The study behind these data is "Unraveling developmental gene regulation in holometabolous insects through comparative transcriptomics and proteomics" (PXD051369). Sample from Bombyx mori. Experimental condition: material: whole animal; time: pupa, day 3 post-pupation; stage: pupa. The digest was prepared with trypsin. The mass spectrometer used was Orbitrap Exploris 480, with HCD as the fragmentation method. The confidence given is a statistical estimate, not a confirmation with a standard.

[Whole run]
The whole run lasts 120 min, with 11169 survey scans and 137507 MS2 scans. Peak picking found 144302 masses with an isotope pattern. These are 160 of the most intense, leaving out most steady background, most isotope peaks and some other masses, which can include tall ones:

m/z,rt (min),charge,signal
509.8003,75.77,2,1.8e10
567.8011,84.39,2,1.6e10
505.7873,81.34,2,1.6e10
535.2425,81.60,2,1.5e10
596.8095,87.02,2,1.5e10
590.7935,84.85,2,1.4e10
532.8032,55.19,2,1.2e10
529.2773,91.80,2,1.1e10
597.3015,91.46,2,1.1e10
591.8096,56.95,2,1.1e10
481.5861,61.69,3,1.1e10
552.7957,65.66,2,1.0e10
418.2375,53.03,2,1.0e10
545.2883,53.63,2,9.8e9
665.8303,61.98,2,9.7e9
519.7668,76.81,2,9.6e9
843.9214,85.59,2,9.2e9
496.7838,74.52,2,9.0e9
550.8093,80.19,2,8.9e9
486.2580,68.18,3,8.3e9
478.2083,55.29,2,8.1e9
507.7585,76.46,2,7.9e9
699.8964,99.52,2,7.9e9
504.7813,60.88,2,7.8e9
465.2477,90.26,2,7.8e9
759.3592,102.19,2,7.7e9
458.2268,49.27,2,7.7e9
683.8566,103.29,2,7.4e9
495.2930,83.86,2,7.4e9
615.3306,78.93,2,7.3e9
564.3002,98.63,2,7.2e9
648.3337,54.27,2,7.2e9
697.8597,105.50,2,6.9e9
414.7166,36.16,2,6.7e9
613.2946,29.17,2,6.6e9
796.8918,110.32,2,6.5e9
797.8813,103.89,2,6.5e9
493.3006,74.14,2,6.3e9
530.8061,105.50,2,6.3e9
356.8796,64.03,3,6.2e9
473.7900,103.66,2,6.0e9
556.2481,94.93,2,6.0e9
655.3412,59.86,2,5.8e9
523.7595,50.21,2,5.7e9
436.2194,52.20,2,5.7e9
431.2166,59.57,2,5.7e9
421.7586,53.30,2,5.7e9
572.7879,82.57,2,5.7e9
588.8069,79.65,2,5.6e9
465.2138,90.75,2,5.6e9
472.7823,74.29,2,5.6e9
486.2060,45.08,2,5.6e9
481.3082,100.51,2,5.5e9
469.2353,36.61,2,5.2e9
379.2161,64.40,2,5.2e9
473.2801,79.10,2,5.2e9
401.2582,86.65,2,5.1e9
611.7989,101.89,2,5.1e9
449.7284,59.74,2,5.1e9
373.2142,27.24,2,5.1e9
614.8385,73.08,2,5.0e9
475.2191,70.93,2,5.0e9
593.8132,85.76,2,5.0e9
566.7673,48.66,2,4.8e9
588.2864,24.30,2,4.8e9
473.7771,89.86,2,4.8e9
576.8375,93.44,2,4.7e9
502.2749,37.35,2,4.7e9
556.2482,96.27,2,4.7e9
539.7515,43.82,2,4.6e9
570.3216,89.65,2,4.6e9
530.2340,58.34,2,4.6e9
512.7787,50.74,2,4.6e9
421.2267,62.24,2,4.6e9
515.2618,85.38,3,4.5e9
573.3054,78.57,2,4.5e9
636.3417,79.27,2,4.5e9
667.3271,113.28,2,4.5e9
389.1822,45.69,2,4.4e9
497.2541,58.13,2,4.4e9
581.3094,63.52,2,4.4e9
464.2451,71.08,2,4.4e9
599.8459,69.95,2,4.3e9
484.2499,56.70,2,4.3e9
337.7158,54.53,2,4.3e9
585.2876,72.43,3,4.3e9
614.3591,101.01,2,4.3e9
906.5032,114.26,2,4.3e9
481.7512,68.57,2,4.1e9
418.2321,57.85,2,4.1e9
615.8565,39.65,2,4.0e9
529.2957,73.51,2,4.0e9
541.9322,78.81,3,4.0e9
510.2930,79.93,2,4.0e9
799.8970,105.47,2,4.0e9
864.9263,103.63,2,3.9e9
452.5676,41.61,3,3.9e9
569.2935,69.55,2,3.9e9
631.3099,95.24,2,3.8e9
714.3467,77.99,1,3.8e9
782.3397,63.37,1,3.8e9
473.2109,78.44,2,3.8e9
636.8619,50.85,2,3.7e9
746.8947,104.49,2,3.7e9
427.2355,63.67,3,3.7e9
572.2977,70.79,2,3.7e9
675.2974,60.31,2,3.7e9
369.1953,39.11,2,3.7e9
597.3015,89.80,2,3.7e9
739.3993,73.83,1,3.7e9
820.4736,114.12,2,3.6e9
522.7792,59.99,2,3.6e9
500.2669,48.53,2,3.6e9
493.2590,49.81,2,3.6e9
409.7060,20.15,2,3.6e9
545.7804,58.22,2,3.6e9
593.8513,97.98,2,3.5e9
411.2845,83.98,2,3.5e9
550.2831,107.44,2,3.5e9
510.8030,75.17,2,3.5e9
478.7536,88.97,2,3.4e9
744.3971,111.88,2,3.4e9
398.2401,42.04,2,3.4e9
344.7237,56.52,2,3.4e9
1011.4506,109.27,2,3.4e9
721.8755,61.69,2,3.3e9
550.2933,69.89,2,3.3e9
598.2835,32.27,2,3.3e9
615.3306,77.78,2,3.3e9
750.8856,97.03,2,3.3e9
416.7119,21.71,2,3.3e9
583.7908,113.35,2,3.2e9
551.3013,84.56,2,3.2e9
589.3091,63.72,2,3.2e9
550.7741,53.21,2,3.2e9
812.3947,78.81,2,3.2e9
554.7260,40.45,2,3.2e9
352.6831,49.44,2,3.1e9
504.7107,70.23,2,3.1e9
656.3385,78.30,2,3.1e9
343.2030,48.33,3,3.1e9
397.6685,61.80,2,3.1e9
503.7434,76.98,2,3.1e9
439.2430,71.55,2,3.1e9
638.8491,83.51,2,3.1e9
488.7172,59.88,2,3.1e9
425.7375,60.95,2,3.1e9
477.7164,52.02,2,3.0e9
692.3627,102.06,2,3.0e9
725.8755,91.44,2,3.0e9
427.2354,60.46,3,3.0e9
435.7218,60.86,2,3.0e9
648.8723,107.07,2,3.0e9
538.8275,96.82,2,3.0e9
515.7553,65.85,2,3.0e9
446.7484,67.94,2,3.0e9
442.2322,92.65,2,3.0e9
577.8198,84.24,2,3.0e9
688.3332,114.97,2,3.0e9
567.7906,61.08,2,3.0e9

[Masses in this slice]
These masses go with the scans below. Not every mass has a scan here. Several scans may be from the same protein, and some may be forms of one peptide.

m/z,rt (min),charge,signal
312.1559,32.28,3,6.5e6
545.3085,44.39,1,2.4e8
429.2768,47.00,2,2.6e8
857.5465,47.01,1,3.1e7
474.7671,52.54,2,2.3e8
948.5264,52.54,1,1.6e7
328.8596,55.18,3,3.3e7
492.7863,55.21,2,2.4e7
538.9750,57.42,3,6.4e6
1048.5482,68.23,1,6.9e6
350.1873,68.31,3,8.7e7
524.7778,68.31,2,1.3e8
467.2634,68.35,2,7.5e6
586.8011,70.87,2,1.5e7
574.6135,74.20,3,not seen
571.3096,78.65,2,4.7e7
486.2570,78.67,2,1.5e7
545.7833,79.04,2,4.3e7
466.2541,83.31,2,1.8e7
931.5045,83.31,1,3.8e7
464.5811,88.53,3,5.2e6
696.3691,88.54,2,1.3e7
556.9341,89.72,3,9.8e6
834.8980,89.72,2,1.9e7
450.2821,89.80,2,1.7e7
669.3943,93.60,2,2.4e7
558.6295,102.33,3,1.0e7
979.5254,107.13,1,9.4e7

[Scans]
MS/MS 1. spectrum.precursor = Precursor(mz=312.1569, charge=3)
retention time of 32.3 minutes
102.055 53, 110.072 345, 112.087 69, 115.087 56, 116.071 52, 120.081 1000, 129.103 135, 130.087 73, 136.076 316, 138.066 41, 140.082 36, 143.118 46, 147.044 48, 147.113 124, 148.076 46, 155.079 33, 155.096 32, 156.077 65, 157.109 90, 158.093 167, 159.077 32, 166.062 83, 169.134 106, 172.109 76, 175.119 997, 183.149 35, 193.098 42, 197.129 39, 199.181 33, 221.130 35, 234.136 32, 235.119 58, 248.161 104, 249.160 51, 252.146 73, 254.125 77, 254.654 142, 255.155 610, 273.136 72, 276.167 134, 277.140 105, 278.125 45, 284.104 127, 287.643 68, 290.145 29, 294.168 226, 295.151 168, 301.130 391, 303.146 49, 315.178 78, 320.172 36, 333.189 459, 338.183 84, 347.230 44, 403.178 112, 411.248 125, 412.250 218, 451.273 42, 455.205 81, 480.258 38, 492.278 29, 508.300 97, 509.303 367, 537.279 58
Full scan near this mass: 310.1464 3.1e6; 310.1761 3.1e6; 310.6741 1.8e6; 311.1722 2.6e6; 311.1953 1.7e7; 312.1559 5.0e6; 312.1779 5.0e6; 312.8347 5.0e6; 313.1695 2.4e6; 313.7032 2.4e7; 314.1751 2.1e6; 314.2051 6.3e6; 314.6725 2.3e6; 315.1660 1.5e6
Peaks accounted for: {"110.072": "imm. H", "112.087": "imm. R-NH3", "120.081": "imm. F", "136.076": "imm. Y", "157.109": "y1-H2O+", "158.093": "y1-NH3+", "159.077": "internal-GT", "175.119": "y1+", "235.119": "internal-HP", "273.136": "a2+", "276.167": "y2+", "301.130": "b2+", "315.178": "y3-H2O+", "333.189": "y3+", "455.205": "b4+", "480.258": "y4+", "537.279": "y5+"}
Match: YHPGFGTR [0.99]
Protein: NADH dehydrogenase [ubiquinone] 1 beta subcomplex subunit 3 (101737774, A0A8R1WKH5)

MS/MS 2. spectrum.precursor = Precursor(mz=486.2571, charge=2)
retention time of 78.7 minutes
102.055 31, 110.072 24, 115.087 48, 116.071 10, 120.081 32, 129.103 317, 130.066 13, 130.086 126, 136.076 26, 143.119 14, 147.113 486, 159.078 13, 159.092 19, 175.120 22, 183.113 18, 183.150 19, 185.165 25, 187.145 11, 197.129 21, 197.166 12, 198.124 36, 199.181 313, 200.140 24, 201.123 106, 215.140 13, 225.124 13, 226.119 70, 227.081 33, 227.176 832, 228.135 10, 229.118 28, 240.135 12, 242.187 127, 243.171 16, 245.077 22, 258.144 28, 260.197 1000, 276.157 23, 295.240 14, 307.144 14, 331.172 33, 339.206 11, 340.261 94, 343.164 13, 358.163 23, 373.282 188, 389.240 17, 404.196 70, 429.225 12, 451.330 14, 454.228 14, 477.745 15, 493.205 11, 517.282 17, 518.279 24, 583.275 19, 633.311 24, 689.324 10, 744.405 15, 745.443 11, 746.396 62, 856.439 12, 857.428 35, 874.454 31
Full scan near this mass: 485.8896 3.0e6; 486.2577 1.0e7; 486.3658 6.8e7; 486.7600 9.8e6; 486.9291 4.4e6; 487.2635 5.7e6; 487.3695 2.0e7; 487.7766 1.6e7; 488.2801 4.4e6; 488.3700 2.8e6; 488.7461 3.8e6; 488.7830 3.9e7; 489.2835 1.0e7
Peaks accounted for: {"102.055": "imm. E", "129.103": "y1-H2O+", "130.086": "y1-NH3+", "147.113": "y1+", "198.124": "a2+", "226.119": "b2+", "258.144": "y2-H2O+", "276.157": "y2+", "339.206": "b3+", "358.163": "internal-LDE", "389.240": "y3+", "454.228": "b4+", "477.745": "precursor-NH3++", "518.279": "y4+", "583.275": "b5+", "633.311": "y5+", "746.396": "y6+", "856.439": "y7-H2O+", "857.428": "y7-NH3+", "874.454": "y7+"}
Match: PQLDELEK [0.99]
Protein: NADH dehydrogenase [ubiquinone] 1 beta subcomplex subunit 3 (101737774, A0A8R1WKH5)

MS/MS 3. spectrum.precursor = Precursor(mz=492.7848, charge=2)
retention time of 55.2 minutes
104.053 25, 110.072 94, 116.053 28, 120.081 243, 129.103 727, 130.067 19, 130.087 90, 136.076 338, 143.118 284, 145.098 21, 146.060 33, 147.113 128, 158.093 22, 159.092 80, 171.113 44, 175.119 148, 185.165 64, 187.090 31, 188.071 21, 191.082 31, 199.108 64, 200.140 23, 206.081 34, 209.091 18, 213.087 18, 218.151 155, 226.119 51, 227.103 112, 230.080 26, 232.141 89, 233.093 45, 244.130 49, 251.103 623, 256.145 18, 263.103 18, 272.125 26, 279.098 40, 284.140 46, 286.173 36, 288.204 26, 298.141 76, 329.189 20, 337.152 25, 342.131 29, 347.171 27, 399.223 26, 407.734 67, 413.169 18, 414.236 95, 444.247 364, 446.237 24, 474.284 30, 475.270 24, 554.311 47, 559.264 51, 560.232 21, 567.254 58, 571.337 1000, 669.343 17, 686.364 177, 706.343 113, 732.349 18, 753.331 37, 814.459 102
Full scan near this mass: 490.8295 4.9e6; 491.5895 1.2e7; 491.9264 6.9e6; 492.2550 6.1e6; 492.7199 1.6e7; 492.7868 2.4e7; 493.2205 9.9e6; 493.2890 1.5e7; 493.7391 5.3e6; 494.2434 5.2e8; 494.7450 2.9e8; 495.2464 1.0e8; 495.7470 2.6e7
Peaks accounted for: {"143.118": "a2+", "158.093": "y1-NH3+", "159.092": "imm. W", "171.113": "b2+", "175.119": "y1+", "199.108": "b4-NH3++", "256.145": "b5++", "286.173": "y4++", "288.204": "y2+", "399.223": "y6-NH3++", "407.734": "y6++", "414.236": "b4+", "474.284": "y3+", "554.311": "y4-NH3+", "571.337": "y4+", "669.343": "y5-NH3+", "686.364": "y5+", "814.459": "y6+"}
Match: GLKDPWIR [0.99]
Protein: NADH dehydrogenase [ubiquinone] 1 beta subcomplex subunit 3 (101737774, A0A8R1WKH5)

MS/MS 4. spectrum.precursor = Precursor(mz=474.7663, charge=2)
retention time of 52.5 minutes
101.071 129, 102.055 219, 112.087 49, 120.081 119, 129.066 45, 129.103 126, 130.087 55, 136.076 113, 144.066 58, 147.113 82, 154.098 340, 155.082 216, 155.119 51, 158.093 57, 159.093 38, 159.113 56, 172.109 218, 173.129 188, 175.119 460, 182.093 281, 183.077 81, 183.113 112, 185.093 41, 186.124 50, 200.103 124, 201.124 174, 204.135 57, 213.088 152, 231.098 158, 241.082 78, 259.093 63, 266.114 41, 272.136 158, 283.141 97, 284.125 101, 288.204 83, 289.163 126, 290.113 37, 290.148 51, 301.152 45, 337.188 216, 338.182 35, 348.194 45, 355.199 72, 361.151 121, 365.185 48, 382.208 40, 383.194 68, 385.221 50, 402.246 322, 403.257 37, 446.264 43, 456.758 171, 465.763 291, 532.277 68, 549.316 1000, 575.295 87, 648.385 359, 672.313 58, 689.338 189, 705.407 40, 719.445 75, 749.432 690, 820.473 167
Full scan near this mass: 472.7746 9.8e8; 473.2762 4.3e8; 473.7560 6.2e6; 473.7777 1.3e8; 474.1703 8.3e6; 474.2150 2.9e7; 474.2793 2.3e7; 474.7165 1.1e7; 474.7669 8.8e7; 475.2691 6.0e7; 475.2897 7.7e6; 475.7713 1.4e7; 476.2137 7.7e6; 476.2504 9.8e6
Peaks accounted for: {"101.071": "a1+", "112.087": "imm. R-NH3", "120.081": "imm. F", "158.093": "y1-NH3+", "172.109": "a2+", "173.129": "internal-TV-CO", "175.119": "y1+", "182.093": "b2-H2O+", "183.077": "b2-NH3+", "183.113": "internal-TV-H2O", "200.103": "b2+", "201.124": "internal-TV", "272.136": "y2-NH3+", "283.141": "b3-H2O+", "284.125": "b3-NH3+", "289.163": "y2+", "301.152": "b3+", "348.194": "internal-TVF", "382.208": "b4-H2O+", "383.194": "b4-NH3+", "385.221": "y3-NH3+", "402.246": "y3+", "465.763": "precursor-H2O++", "549.316": "y4+", "648.385": "y5+", "749.432": "y6+", "820.473": "y7+"}
Match: QATVFLNR [0.99]
Protein: a variant or close relative of Small ribosomal subunit protein uS17 (RpS11-1, Q5UAN3)

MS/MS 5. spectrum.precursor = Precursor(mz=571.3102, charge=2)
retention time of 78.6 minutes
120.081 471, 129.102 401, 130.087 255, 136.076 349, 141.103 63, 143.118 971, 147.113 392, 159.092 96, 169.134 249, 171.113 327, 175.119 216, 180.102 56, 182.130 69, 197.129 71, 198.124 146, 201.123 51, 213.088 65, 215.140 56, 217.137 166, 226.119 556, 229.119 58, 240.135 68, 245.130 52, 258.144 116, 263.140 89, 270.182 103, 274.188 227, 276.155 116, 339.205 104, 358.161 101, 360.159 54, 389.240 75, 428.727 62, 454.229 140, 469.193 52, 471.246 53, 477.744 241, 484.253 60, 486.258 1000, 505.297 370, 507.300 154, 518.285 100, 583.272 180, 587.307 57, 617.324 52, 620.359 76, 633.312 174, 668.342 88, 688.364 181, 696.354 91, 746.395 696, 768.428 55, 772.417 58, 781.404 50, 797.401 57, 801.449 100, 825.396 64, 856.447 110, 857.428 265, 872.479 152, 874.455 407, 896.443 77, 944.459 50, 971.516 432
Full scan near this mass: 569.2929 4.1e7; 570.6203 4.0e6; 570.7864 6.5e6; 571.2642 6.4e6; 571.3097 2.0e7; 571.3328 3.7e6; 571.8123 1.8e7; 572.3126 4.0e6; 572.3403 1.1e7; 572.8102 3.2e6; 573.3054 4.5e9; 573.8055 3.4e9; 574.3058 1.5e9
Against scan 2, the neutral mass is about 170.11 Da heavier. The two peak together, so the shorter may have broken off the longer in the ion source. The peaks in common include that scan's y1+, y2+, y3+, y4+, y5+, y6+ and y7+.
Peaks accounted for: {"129.102": "y1-H2O+", "130.087": "y1-NH3+", "143.118": "a2+", "147.113": "y1+", "171.113": "b2+", "198.124": "internal-PQ-CO", "201.123": "internal-LD-CO", "226.119": "internal-PQ", "229.119": "internal-LD", "258.144": "y2-H2O+", "276.155": "y2+", "339.205": "internal-IPQ", "358.161": "internal-LDE", "389.240": "y3+", "428.727": "y7-H2O++", "454.229": "internal-PQLD", "471.246": "internal-LDEL", "477.744": "y8-NH3++", "486.258": "y8++", "518.285": "y4+", "583.272": "internal-PQLDE", "633.312": "y5+", "696.354": "internal-PQLDEL", "746.395": "y6+", "856.447": "y7-H2O+", "857.428": "y7-NH3+", "874.455": "y7+", "971.516": "y8+"}
Match: GIPQLDELEK [0.99]
Protein: NADH dehydrogenase [ubiquinone] 1 beta subcomplex subunit 3 (101737774, A0A8R1WKH5)
Probable second peptide in the scan: AVVALAEVDVR [z=2] - y1+ 175.119, b3+ 270.182, y2+ 274.188, y5+ 617.324, y6+ 688.364, y7+ 801.449

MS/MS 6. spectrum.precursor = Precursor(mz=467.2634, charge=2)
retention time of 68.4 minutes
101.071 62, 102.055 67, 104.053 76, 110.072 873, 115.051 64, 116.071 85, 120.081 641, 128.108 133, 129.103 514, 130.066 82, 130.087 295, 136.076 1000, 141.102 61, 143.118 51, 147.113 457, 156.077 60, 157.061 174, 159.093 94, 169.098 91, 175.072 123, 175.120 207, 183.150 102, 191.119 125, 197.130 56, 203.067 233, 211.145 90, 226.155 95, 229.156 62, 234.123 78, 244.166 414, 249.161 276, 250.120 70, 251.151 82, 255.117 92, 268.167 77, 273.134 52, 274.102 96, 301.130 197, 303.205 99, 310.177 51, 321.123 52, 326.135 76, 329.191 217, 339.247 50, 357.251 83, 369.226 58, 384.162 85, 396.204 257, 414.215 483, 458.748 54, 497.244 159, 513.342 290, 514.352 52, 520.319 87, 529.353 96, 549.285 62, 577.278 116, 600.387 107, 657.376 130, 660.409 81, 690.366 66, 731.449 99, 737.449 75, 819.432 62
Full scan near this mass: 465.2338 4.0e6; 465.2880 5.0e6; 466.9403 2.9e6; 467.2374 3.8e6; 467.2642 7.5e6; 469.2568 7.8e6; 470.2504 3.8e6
Peaks accounted for: {"110.072": "imm. H", "129.103": "y1-H2O+", "130.087": "y1-NH3+", "136.076": "imm. Y", "147.113": "y1+", "183.150": "internal-LP-CO", "211.145": "internal-LP", "226.155": "y2-H2O+", "244.166": "y2+", "249.161": "a2+", "251.151": "internal-LH", "273.134": "internal-HY-CO", "301.130": "internal-HY", "329.191": "y5++", "357.251": "y3+", "396.204": "b3-H2O+", "414.215": "b3+", "458.748": "precursor-NH3++", "520.319": "y4+", "549.285": "a4+", "577.278": "b4+", "657.376": "y5+", "690.366": "b5+"}
Match: YLHYLPK [0.98]
Protein: Small ribosomal subunit protein uS17 (RpS11-1, Q5UAN3)

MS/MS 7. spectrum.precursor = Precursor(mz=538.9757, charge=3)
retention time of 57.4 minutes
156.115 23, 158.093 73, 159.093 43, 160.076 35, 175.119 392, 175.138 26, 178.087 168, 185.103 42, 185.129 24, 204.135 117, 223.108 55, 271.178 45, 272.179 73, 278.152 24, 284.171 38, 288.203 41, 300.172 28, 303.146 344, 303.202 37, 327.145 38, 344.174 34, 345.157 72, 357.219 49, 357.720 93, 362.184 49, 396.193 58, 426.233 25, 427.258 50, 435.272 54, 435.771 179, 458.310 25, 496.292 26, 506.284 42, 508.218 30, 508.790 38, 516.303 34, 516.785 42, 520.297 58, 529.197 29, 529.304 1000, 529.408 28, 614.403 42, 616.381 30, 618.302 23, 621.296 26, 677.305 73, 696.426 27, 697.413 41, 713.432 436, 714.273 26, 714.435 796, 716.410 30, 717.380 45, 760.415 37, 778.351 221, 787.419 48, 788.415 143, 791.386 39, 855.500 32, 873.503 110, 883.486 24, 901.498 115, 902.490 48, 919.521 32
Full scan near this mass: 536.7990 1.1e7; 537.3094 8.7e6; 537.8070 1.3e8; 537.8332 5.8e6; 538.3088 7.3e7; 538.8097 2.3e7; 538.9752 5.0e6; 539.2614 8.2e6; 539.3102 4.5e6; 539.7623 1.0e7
Peaks accounted for: none made
Match: unknown

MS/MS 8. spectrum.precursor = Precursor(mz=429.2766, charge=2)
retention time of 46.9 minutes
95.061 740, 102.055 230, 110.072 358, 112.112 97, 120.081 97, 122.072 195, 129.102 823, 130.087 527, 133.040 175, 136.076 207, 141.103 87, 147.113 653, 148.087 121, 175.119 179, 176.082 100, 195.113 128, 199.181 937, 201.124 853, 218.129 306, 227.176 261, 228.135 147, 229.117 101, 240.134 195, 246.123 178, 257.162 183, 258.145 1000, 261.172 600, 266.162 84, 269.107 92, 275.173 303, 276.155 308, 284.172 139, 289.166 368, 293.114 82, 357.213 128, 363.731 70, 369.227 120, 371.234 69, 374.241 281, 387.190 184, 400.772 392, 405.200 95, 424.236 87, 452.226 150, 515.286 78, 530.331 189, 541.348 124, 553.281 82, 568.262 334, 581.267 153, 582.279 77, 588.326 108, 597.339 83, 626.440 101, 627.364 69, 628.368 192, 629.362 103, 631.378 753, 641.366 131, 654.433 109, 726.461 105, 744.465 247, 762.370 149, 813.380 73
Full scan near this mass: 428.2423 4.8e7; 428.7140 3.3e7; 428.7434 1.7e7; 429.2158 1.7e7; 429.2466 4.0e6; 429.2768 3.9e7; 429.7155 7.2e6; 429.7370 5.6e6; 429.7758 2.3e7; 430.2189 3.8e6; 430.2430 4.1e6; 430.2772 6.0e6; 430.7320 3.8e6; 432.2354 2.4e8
Peaks accounted for: {"129.102": "y1-H2O+", "130.087": "y1-NH3+", "147.113": "y1+", "199.181": "a2+", "227.176": "b2+", "257.162": "y2-H2O+", "258.145": "y2-NH3+", "275.173": "y2+", "357.213": "y3-NH3+", "363.731": "y7-H2O++", "374.241": "y3+", "530.331": "y5+", "631.378": "y6+", "744.465": "y7+"}
Match: ILTGVVQK [0.99]
Protein: Small ribosomal subunit protein uS17 (RpS11-1, Q5UAN3)

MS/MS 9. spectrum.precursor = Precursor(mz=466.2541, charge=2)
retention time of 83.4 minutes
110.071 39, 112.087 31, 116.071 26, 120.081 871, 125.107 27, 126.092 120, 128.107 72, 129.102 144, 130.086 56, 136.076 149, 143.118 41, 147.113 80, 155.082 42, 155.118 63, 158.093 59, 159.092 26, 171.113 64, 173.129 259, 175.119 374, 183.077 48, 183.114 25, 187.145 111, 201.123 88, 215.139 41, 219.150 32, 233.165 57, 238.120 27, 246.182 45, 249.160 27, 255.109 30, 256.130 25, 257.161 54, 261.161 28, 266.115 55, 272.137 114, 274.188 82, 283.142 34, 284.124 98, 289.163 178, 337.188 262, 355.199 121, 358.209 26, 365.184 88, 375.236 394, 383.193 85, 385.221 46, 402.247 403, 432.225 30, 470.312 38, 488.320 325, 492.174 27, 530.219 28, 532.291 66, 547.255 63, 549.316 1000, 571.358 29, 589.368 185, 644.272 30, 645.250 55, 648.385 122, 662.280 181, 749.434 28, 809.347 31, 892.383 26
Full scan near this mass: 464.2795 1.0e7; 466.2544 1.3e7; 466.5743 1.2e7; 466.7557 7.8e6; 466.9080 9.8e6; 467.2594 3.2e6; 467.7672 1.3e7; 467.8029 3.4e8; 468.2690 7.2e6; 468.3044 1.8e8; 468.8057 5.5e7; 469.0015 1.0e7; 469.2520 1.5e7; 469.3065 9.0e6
Relative to scan 4, this peptide measures about 17.02 Da lighter. Shared peaks include that scan's y1+, y2+, y3+, y4+, y5+ and y6+. Moved by the same mass: that scan's b2+ to 183.077, b3+ to 284.124.
Peaks accounted for: {"112.087": "imm. R-NH3", "120.081": "imm. F", "155.082": "a2+", "158.093": "y1-NH3+", "173.129": "internal-TV-CO", "175.119": "y1+", "183.077": "b2+", "183.114": "internal-TV-H2O", "201.123": "internal-TV", "233.165": "internal-FL-CO", "256.130": "a3+", "261.161": "internal-FL", "266.115": "b3-H2O+", "272.137": "y2-NH3+", "284.124": "b3+", "289.163": "y2+", "355.199": "a4+", "365.184": "b4-H2O+", "383.193": "b4+", "385.221": "y3-NH3+", "402.247": "y3+", "532.291": "y4-NH3+", "549.316": "y4+", "648.385": "y5+", "749.434": "y6+"}
Match: (pyro)-QATVFLNR [0.99]
Protein: a variant or close relative of Small ribosomal subunit protein uS17 (RpS11-1, Q5UAN3)

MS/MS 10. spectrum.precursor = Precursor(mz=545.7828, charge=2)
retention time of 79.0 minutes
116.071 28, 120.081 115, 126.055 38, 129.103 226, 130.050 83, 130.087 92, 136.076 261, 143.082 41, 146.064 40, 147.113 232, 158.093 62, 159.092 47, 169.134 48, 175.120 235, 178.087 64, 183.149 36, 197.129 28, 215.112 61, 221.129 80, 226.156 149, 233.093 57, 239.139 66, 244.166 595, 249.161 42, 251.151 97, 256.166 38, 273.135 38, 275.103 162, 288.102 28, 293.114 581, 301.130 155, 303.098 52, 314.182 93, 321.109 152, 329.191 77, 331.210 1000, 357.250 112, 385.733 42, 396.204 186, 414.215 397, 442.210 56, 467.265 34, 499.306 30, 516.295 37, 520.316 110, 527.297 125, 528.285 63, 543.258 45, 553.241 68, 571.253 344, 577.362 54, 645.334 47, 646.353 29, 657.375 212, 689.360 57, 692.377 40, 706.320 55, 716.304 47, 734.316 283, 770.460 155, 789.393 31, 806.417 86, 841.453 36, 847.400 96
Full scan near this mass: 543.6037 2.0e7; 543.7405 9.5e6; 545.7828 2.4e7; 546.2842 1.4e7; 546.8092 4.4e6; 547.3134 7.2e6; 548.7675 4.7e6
Relative to scan 6, the neutral mass is about 157.04 Da heavier. Recurring here: that scan's y1+, y2+, y3+, y4+, y5+ and y5++. Shifted by that mass: that scan's b3+ to 571.253 (b4+ here), b4+ to 734.316 (b5+ here), b5+ to 847.400 (b6+ here).
Peaks accounted for: {"129.103": "y1-H2O+", "130.050": "a1+", "130.087": "y1-NH3+", "136.076": "imm. Y", "147.113": "y1+", "226.156": "y2-H2O+", "244.166": "y2+", "251.151": "internal-LH", "273.135": "internal-HY-CO", "293.114": "a2+", "301.130": "internal-HY", "303.098": "b2-H2O+", "321.109": "b2+", "329.191": "y5++", "357.250": "y3+", "385.733": "y6++", "414.215": "internal-YLH", "467.265": "y7++", "520.316": "y4+", "527.297": "internal-LHYL", "543.258": "a4+", "553.241": "b4-H2O+", "571.253": "b4+", "657.375": "y5+", "706.320": "a5+", "716.304": "b5-H2O+", "734.316": "b5+", "770.460": "y6+", "847.400": "b6+"}
Match: (ac)-DYLHYLPK [0.75]
Protein: Small ribosomal subunit protein uS17 (RpS11-1, Q5UAN3), if the peptide is right

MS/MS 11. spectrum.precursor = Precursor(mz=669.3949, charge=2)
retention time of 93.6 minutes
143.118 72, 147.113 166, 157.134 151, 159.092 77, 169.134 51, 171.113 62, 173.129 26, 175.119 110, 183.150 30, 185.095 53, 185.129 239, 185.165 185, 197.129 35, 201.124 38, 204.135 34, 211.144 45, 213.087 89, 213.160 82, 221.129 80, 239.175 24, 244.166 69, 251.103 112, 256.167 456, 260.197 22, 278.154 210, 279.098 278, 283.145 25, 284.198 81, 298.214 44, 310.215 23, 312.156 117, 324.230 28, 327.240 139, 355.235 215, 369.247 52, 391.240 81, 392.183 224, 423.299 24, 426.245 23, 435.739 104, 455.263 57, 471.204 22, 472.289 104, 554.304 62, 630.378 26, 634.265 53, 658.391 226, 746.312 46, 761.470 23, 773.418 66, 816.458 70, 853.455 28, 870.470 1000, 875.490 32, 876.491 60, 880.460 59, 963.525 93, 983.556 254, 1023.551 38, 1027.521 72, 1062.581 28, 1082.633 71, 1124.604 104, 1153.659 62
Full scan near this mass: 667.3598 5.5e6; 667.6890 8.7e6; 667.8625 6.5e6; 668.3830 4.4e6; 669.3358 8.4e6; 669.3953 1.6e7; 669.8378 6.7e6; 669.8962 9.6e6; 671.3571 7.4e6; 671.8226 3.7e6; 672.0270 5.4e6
Peaks accounted for: {"143.118": "internal-AV-CO", "157.134": "a2+", "169.134": "internal-VP-CO", "171.113": "internal-AV", "173.129": "internal-LS-CO", "175.119": "y1+", "183.150": "internal-LP-CO", "185.129": "b2+", "185.165": "internal-VL-CO", "197.129": "internal-VP", "201.124": "internal-LS", "211.144": "internal-LP", "213.087": "internal-PD", "213.160": "internal-VL", "256.167": "b3+", "284.198": "internal-LAV", "310.215": "internal-VLP", "327.240": "a4+", "355.235": "b4+", "435.739": "y8++", "455.263": "y4-NH3+", "472.289": "y4+", "658.391": "y6+", "773.418": "y7+", "870.470": "y8+", "983.556": "y9+", "1082.633": "y10+", "1153.659": "y11+"}
Match: ALAVLPDSVPLSR [0.99]
Protein: CNH domain-containing protein (A0A8R1WI73)

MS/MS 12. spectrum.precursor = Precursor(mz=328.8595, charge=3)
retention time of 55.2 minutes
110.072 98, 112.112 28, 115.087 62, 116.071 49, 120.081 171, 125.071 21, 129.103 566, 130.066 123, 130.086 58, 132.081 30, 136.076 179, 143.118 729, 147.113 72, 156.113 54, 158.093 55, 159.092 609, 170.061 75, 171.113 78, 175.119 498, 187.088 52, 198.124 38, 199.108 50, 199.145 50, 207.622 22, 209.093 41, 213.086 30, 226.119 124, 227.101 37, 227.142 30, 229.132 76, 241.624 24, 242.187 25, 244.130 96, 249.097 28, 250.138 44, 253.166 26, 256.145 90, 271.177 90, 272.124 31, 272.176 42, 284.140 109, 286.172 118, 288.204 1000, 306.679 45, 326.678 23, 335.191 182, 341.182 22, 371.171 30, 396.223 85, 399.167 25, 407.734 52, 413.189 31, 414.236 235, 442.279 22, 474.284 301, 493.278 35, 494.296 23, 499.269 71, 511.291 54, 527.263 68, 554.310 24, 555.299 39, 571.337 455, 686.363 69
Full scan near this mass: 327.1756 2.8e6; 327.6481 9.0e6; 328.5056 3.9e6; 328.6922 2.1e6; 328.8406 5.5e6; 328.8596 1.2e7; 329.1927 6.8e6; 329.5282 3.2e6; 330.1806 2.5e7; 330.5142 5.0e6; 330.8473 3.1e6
Same neutral mass as scan 3, in a different charge state and at about the same time. The peaks in common include scan 3's b5++, y1+, y2+, y3+, y4+, y4++, y5+ and y6++.
Peaks accounted for: {"143.118": "a2+", "158.093": "y1-NH3+", "159.092": "imm. W", "171.113": "b2+", "175.119": "y1+", "199.108": "b4-NH3++", "207.622": "b4++", "213.086": "internal-DP", "229.132": "y3-NH3++", "242.187": "internal-LK", "244.130": "internal-KD", "256.145": "b5++", "271.177": "y2-NH3+", "284.140": "internal-PW", "286.172": "y4++", "288.204": "y2+", "341.182": "internal-KDP", "396.223": "b4-H2O+", "399.167": "internal-DPW", "407.734": "y6++", "414.236": "b4+", "474.284": "y3+", "493.278": "b5-H2O+", "511.291": "b5+", "527.263": "internal-KDPW", "554.310": "y4-NH3+", "571.337": "y4+", "686.363": "y5+"}
Match: GLKDPWIR [0.99]
Protein: NADH dehydrogenase [ubiquinone] 1 beta subcomplex subunit 3 (101737774, A0A8R1WKH5)

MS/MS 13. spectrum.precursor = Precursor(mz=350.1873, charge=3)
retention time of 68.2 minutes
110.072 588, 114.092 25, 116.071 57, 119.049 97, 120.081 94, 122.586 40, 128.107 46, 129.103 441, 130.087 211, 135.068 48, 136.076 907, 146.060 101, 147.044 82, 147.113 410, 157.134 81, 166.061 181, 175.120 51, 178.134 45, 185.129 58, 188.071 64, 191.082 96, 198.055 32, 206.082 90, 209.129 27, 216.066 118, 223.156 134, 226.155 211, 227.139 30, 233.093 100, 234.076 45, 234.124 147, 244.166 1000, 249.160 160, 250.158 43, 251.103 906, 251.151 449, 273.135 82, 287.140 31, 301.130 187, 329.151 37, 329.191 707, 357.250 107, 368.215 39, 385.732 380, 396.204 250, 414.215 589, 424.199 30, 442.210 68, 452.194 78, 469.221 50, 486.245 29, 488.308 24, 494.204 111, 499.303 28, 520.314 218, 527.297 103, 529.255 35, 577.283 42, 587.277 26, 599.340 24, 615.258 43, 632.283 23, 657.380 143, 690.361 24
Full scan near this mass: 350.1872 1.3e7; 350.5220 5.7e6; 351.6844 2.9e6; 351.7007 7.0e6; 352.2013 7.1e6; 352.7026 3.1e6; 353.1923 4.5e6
Against scan 6, the neutral mass is about 115.03 Da heavier. The peaks in common include that scan's y1+, y2+, y3+, y4+, y5+ and y5++.
Peaks accounted for: {"110.072": "imm. H", "122.586": "y2++", "129.103": "y1-H2O+", "130.087": "y1-NH3+", "136.076": "imm. Y", "147.113": "y1+", "223.156": "internal-LH-CO", "226.155": "y2-H2O+", "227.139": "y2-NH3+", "244.166": "y2+", "251.103": "a2+", "251.151": "internal-LH", "273.135": "internal-HY-CO", "301.130": "internal-HY", "329.191": "y5++", "357.250": "y3+", "385.732": "y6++", "414.215": "internal-YLH", "520.314": "y4+", "527.297": "internal-LHYL", "657.380": "y5+"}
Match: DYLHYLPK [0.99]
Protein: Small ribosomal subunit protein uS17 (RpS11-1, Q5UAN3)

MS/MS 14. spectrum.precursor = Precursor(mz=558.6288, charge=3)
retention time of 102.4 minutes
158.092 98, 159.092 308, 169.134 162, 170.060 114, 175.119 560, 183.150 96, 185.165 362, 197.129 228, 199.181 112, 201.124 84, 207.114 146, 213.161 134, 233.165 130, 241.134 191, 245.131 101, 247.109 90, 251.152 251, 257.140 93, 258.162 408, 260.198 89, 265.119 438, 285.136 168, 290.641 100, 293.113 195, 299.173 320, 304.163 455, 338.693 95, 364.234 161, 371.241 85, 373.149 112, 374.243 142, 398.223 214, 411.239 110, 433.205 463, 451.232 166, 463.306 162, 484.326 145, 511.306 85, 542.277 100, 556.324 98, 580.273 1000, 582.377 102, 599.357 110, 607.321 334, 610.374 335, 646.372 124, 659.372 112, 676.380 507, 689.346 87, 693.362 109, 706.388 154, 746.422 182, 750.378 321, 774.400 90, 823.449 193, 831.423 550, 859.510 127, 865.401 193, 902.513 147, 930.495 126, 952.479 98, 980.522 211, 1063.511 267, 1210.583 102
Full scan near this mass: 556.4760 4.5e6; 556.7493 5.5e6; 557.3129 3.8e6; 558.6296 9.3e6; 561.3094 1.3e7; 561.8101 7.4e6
Peaks accounted for: {"158.092": "y1-NH3+", "175.119": "y1+", "185.165": "a2+", "213.161": "b2+", "290.641": "y4++", "304.163": "y2+", "364.234": "internal-LLH", "398.223": "internal-LHF", "433.205": "y3+", "463.306": "b4+", "511.306": "internal-LLHF", "580.273": "y4+", "582.377": "a5+", "610.374": "b5+", "693.362": "y5+", "750.378": "y6+", "865.401": "y7+", "980.522": "b9+", "1063.511": "y9+", "1210.583": "y10+"}
Match: VLLHFPTDGLFEER with an M+1 precursor [0.99]
Protein: CNH domain-containing protein (A0A8R1WI73)

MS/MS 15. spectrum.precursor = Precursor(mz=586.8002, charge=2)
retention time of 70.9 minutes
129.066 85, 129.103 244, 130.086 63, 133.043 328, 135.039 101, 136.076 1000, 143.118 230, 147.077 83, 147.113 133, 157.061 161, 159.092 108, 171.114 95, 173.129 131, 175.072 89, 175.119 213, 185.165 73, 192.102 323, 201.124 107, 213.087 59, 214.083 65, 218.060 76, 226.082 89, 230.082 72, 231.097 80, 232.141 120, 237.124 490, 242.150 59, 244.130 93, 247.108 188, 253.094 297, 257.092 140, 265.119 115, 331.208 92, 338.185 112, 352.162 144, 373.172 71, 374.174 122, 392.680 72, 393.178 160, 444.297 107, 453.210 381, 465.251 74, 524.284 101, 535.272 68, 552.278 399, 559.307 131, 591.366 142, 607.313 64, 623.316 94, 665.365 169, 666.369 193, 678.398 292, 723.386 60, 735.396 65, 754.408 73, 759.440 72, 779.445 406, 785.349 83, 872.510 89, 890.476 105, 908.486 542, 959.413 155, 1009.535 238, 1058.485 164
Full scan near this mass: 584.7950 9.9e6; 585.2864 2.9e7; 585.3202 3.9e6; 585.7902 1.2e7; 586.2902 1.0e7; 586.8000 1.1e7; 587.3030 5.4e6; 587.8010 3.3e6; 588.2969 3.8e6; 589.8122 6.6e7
Peaks accounted for: {"136.076": "imm. Y", "175.119": "y1+", "232.141": "y2+", "237.124": "a2+", "247.108": "b2-H2O+", "265.119": "b2+", "331.208": "y3+", "444.297": "y4+", "591.366": "y5+", "678.398": "y6+", "779.445": "y7+", "890.476": "y8-H2O+", "908.486": "y8+", "1009.535": "y9+"}
Match: YTETSFLVGR [0.99]
Protein: CNH domain-containing protein (A0A8R1WI73)

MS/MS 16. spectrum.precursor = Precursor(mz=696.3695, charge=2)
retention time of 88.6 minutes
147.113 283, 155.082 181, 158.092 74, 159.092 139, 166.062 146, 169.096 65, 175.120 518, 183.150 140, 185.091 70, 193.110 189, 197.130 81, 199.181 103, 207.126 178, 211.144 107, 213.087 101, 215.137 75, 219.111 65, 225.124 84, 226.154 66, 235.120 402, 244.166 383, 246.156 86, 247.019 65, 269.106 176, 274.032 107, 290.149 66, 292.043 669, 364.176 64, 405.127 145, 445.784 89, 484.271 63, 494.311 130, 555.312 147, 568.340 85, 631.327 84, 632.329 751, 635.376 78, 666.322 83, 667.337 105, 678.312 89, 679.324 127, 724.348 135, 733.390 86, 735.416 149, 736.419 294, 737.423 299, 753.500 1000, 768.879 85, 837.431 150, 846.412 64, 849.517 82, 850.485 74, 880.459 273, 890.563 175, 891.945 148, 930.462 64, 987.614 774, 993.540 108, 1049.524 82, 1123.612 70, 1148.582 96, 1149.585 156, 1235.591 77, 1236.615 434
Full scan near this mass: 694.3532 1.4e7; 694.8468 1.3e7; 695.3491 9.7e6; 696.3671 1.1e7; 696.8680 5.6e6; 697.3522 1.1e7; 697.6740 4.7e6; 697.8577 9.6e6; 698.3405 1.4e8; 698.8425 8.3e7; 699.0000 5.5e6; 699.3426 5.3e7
Peaks accounted for: {"147.113": "y1+", "226.154": "y2-H2O+", "244.166": "y2+", "269.106": "b2+", "364.176": "b3-H2O+", "555.312": "y5+", "724.348": "b6+", "837.431": "b7+", "993.540": "y9-NH3+", "1049.524": "b9+", "1148.582": "b10+"}
Match: HMLDLNIPDVPK [0.90]
Protein: CNH domain-containing protein (A0A8R1WI73)

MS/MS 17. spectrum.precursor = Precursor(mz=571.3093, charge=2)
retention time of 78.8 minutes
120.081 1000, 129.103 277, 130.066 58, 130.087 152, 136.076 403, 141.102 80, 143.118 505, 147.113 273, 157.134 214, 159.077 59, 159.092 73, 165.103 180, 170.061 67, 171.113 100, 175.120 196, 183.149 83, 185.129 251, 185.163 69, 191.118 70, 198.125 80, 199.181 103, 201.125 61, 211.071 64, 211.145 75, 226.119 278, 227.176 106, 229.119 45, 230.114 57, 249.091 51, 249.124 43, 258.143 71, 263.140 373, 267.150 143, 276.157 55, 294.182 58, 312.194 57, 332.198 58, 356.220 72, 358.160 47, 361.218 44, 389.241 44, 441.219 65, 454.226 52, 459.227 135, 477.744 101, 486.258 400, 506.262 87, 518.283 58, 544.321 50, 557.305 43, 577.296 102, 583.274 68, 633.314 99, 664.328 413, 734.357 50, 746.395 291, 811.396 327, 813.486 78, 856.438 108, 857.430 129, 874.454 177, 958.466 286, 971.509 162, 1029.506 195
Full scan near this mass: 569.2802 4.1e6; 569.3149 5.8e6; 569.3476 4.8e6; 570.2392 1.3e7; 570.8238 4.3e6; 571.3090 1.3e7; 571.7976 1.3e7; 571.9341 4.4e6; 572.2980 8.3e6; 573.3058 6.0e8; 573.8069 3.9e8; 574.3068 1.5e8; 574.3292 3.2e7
Same precursor as scan 5 and at about the same time. Recurring here: scan 5's y2+, y3+, y4+, y5+, y6+, y7+, y8+ and y8++.
Peaks accounted for: {"129.103": "y1-H2O+", "130.087": "y1-NH3+", "143.118": "a2+", "147.113": "y1+", "171.113": "b2+", "258.143": "y2-H2O+", "276.157": "y2+", "358.160": "internal-LDE", "389.241": "y3+", "477.744": "y8-NH3++", "486.258": "y8++", "518.283": "y4+", "583.274": "internal-PQLDE", "633.314": "y5+", "746.395": "y6+", "856.438": "y7-H2O+", "857.430": "y7-NH3+", "874.454": "y7+", "971.509": "y8+"}
Match: GIPQLDELEK [0.99]
Protein: NADH dehydrogenase [ubiquinone] 1 beta subcomplex subunit 3 (101737774, A0A8R1WKH5)

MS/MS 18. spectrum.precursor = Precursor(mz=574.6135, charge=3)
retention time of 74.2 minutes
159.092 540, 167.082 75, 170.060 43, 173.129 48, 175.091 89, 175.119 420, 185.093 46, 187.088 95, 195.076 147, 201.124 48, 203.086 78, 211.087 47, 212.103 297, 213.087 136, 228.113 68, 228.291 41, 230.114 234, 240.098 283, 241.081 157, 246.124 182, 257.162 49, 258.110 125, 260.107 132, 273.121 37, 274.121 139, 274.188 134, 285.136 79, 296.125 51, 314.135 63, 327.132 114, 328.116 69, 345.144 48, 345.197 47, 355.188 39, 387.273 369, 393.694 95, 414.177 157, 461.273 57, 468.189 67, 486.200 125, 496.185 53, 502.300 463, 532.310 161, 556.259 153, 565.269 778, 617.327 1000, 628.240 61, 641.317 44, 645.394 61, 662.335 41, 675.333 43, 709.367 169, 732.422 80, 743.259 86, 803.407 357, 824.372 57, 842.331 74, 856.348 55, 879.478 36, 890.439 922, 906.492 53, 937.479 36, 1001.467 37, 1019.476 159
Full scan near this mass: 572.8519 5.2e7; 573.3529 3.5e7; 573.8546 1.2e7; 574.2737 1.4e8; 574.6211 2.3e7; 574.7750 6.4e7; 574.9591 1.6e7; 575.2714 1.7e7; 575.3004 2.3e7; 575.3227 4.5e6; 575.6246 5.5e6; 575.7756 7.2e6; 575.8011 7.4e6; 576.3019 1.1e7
Peaks accounted for: none made
Match: unassigned
Some peaks fit a peptide that may have been co-isolated: QESWDDLVR [z=2] - y1+ 175.119, b2+ 258.110, y2+ 274.188, y3+ 387.273, y4+ 502.300, y5+ 617.327, y6+ 803.407, y7+ 890.439, y8+ 1019.476

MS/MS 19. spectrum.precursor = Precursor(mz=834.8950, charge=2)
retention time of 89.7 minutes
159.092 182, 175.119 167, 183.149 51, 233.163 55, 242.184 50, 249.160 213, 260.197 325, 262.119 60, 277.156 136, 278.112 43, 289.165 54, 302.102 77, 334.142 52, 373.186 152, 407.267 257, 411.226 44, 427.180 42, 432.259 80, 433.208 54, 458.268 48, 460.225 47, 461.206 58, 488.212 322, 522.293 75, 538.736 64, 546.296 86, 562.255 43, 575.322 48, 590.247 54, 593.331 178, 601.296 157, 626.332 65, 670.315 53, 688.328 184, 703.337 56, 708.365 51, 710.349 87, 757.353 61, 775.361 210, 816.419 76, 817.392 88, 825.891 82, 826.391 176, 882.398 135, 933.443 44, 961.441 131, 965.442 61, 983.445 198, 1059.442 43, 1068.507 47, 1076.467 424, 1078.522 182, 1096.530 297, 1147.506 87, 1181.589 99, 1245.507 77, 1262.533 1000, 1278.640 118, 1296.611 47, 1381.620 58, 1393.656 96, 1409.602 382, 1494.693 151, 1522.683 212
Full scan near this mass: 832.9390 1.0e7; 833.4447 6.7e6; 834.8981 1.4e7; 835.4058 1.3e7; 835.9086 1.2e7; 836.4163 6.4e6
Peaks accounted for: {"159.092": "imm. W", "260.197": "y2+", "302.102": "internal-DAD", "334.142": "internal-ADF", "373.186": "b3+", "407.267": "y3+", "488.212": "b4+", "522.293": "y4+", "538.736": "b9++", "575.322": "y5-H2O+", "593.331": "y5+", "601.296": "b5+", "670.315": "b6-H2O+", "688.328": "b6+", "708.365": "y6+", "757.353": "b7-H2O+", "775.361": "b7+", "825.891": "precursor-H2O++", "826.391": "precursor-NH3++", "933.443": "a8+", "961.441": "b8+", "1059.442": "b9-NH3+", "1068.507": "y9+", "1076.467": "b9+", "1147.506": "b10+", "1181.589": "y10+", "1245.507": "b11-NH3+", "1262.533": "b11+", "1296.611": "y11+", "1409.602": "b12+", "1494.693": "y13-H2O+", "1522.683": "b13+"}
Match: RTDDISSWDADFLK [0.99]
Protein: S-phase kinase-associated protein (733106, Q1HQ42)

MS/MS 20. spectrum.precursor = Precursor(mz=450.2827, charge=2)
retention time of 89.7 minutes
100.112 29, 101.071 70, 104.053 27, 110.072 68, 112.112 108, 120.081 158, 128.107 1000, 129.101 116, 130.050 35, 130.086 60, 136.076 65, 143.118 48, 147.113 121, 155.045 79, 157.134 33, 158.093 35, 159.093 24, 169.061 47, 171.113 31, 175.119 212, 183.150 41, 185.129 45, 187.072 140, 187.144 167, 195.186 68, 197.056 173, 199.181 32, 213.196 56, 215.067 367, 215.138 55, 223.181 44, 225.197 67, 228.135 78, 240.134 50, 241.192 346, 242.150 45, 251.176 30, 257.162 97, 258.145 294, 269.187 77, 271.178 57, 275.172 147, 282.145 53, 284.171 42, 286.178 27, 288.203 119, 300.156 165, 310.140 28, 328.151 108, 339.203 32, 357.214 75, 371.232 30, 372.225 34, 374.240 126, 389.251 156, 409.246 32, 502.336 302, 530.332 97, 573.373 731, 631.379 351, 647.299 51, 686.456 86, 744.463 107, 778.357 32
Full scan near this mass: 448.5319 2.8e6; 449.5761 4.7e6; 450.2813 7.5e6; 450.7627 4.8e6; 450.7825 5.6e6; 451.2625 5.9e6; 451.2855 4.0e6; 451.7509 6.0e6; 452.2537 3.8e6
Compared with scan 8, this peptide measures about 42.01 Da heavier. The peaks in common include that scan's y1+, y2+, y3+, y5+, y6+ and y7+. Shifted by that mass: scan 8's b2+ to 269.187.
Peaks accounted for: {"101.071": "imm. Q", "128.107": "a1+", "129.101": "y1-H2O+", "130.086": "y1-NH3+", "147.113": "y1+", "241.192": "a2+", "251.176": "b2-H2O+", "257.162": "y2-H2O+", "258.145": "y2-NH3+", "269.187": "b2+", "275.172": "y2+", "357.214": "y3-NH3+", "371.232": "internal-LTGV", "374.240": "y3+", "409.246": "b4-H2O+", "530.332": "y5+", "631.379": "y6+", "744.463": "y7+"}
Match: (ac)-ILTGVVQK [0.90]
Protein: Small ribosomal subunit protein uS17 (RpS11-1, Q5UAN3)

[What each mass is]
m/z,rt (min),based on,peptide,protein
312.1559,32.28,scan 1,YHPGFGTR,NADH dehydrogenase [ubiquinone] 1 beta subcomplex subunit 3 (A0A8R1WKH5)
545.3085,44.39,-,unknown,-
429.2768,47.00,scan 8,ILTGVVQK,RpS11-1
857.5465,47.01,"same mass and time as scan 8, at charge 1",ILTGVVQK,RpS11-1
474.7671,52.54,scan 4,QATVFLNR,a variant or close relative of RpS11-1
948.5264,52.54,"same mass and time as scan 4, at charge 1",QATVFLNR,a variant or close relative of RpS11-1
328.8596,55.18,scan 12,GLKDPWIR,NADH dehydrogenase [ubiquinone] 1 beta subcomplex subunit 3 (A0A8R1WKH5)
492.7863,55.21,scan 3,GLKDPWIR,NADH dehydrogenase [ubiquinone] 1 beta subcomplex subunit 3 (A0A8R1WKH5)
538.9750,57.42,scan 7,unknown,-
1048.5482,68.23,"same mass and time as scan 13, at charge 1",DYLHYLPK,RpS11-1
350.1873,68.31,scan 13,DYLHYLPK,RpS11-1
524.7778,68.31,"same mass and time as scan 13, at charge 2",DYLHYLPK,RpS11-1
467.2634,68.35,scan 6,YLHYLPK,RpS11-1
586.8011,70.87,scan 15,YTETSFLVGR,CNH domain-containing protein (A0A8R1WI73)
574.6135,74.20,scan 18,unknown,-
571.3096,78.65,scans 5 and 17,GIPQLDELEK,NADH dehydrogenase [ubiquinone] 1 beta subcomplex subunit 3 (A0A8R1WKH5)
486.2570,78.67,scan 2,PQLDELEK,NADH dehydrogenase [ubiquinone] 1 beta subcomplex subunit 3 (A0A8R1WKH5)
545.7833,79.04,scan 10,(ac)-DYLHYLPK (uncertain),"RpS11-1, if the peptide is right"
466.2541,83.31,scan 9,(pyro)-QATVFLNR,a variant or close relative of RpS11-1
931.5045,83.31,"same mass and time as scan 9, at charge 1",(pyro)-QATVFLNR,a variant or close relative of RpS11-1
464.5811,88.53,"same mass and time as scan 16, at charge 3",HMLDLNIPDVPK,CNH domain-containing protein (A0A8R1WI73)
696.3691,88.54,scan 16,HMLDLNIPDVPK,CNH domain-containing protein (A0A8R1WI73)
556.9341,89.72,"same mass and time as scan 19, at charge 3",RTDDISSWDADFLK,S-phase kinase-associated protein (Q1HQ42)
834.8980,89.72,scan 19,RTDDISSWDADFLK,S-phase kinase-associated protein (Q1HQ42)
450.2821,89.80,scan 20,(ac)-ILTGVVQK,RpS11-1
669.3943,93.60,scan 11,ALAVLPDSVPLSR,CNH domain-containing protein (A0A8R1WI73)
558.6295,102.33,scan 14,VLLHFPTDGLFEER with an M+1 precursor,CNH domain-containing protein (A0A8R1WI73)
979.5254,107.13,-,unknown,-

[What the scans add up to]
- Scans 1, 2, 3, 5, 12 and 17: 4 peptides of NADH dehydrogenase [ubiquinone] 1 beta subcomplex subunit 3 (101737774, A0A8R1WKH5). These scans cover residues 22-31, 37-44 and 50-57 of its 101 residues.
- Scans 4, 6, 8, 9, 13 and 20: 4 peptides of Small ribosomal subunit protein uS17 (RpS11-1, Q5UAN3) or of its close relatives. Scan 10 may belong here too.
- Scans 11, 14, 15 and 16: 4 peptides of CNH domain-containing protein (A0A8R1WI73). These scans cover residues 150-161, 207-216, 647-660 and 759-771 of its 854 residues.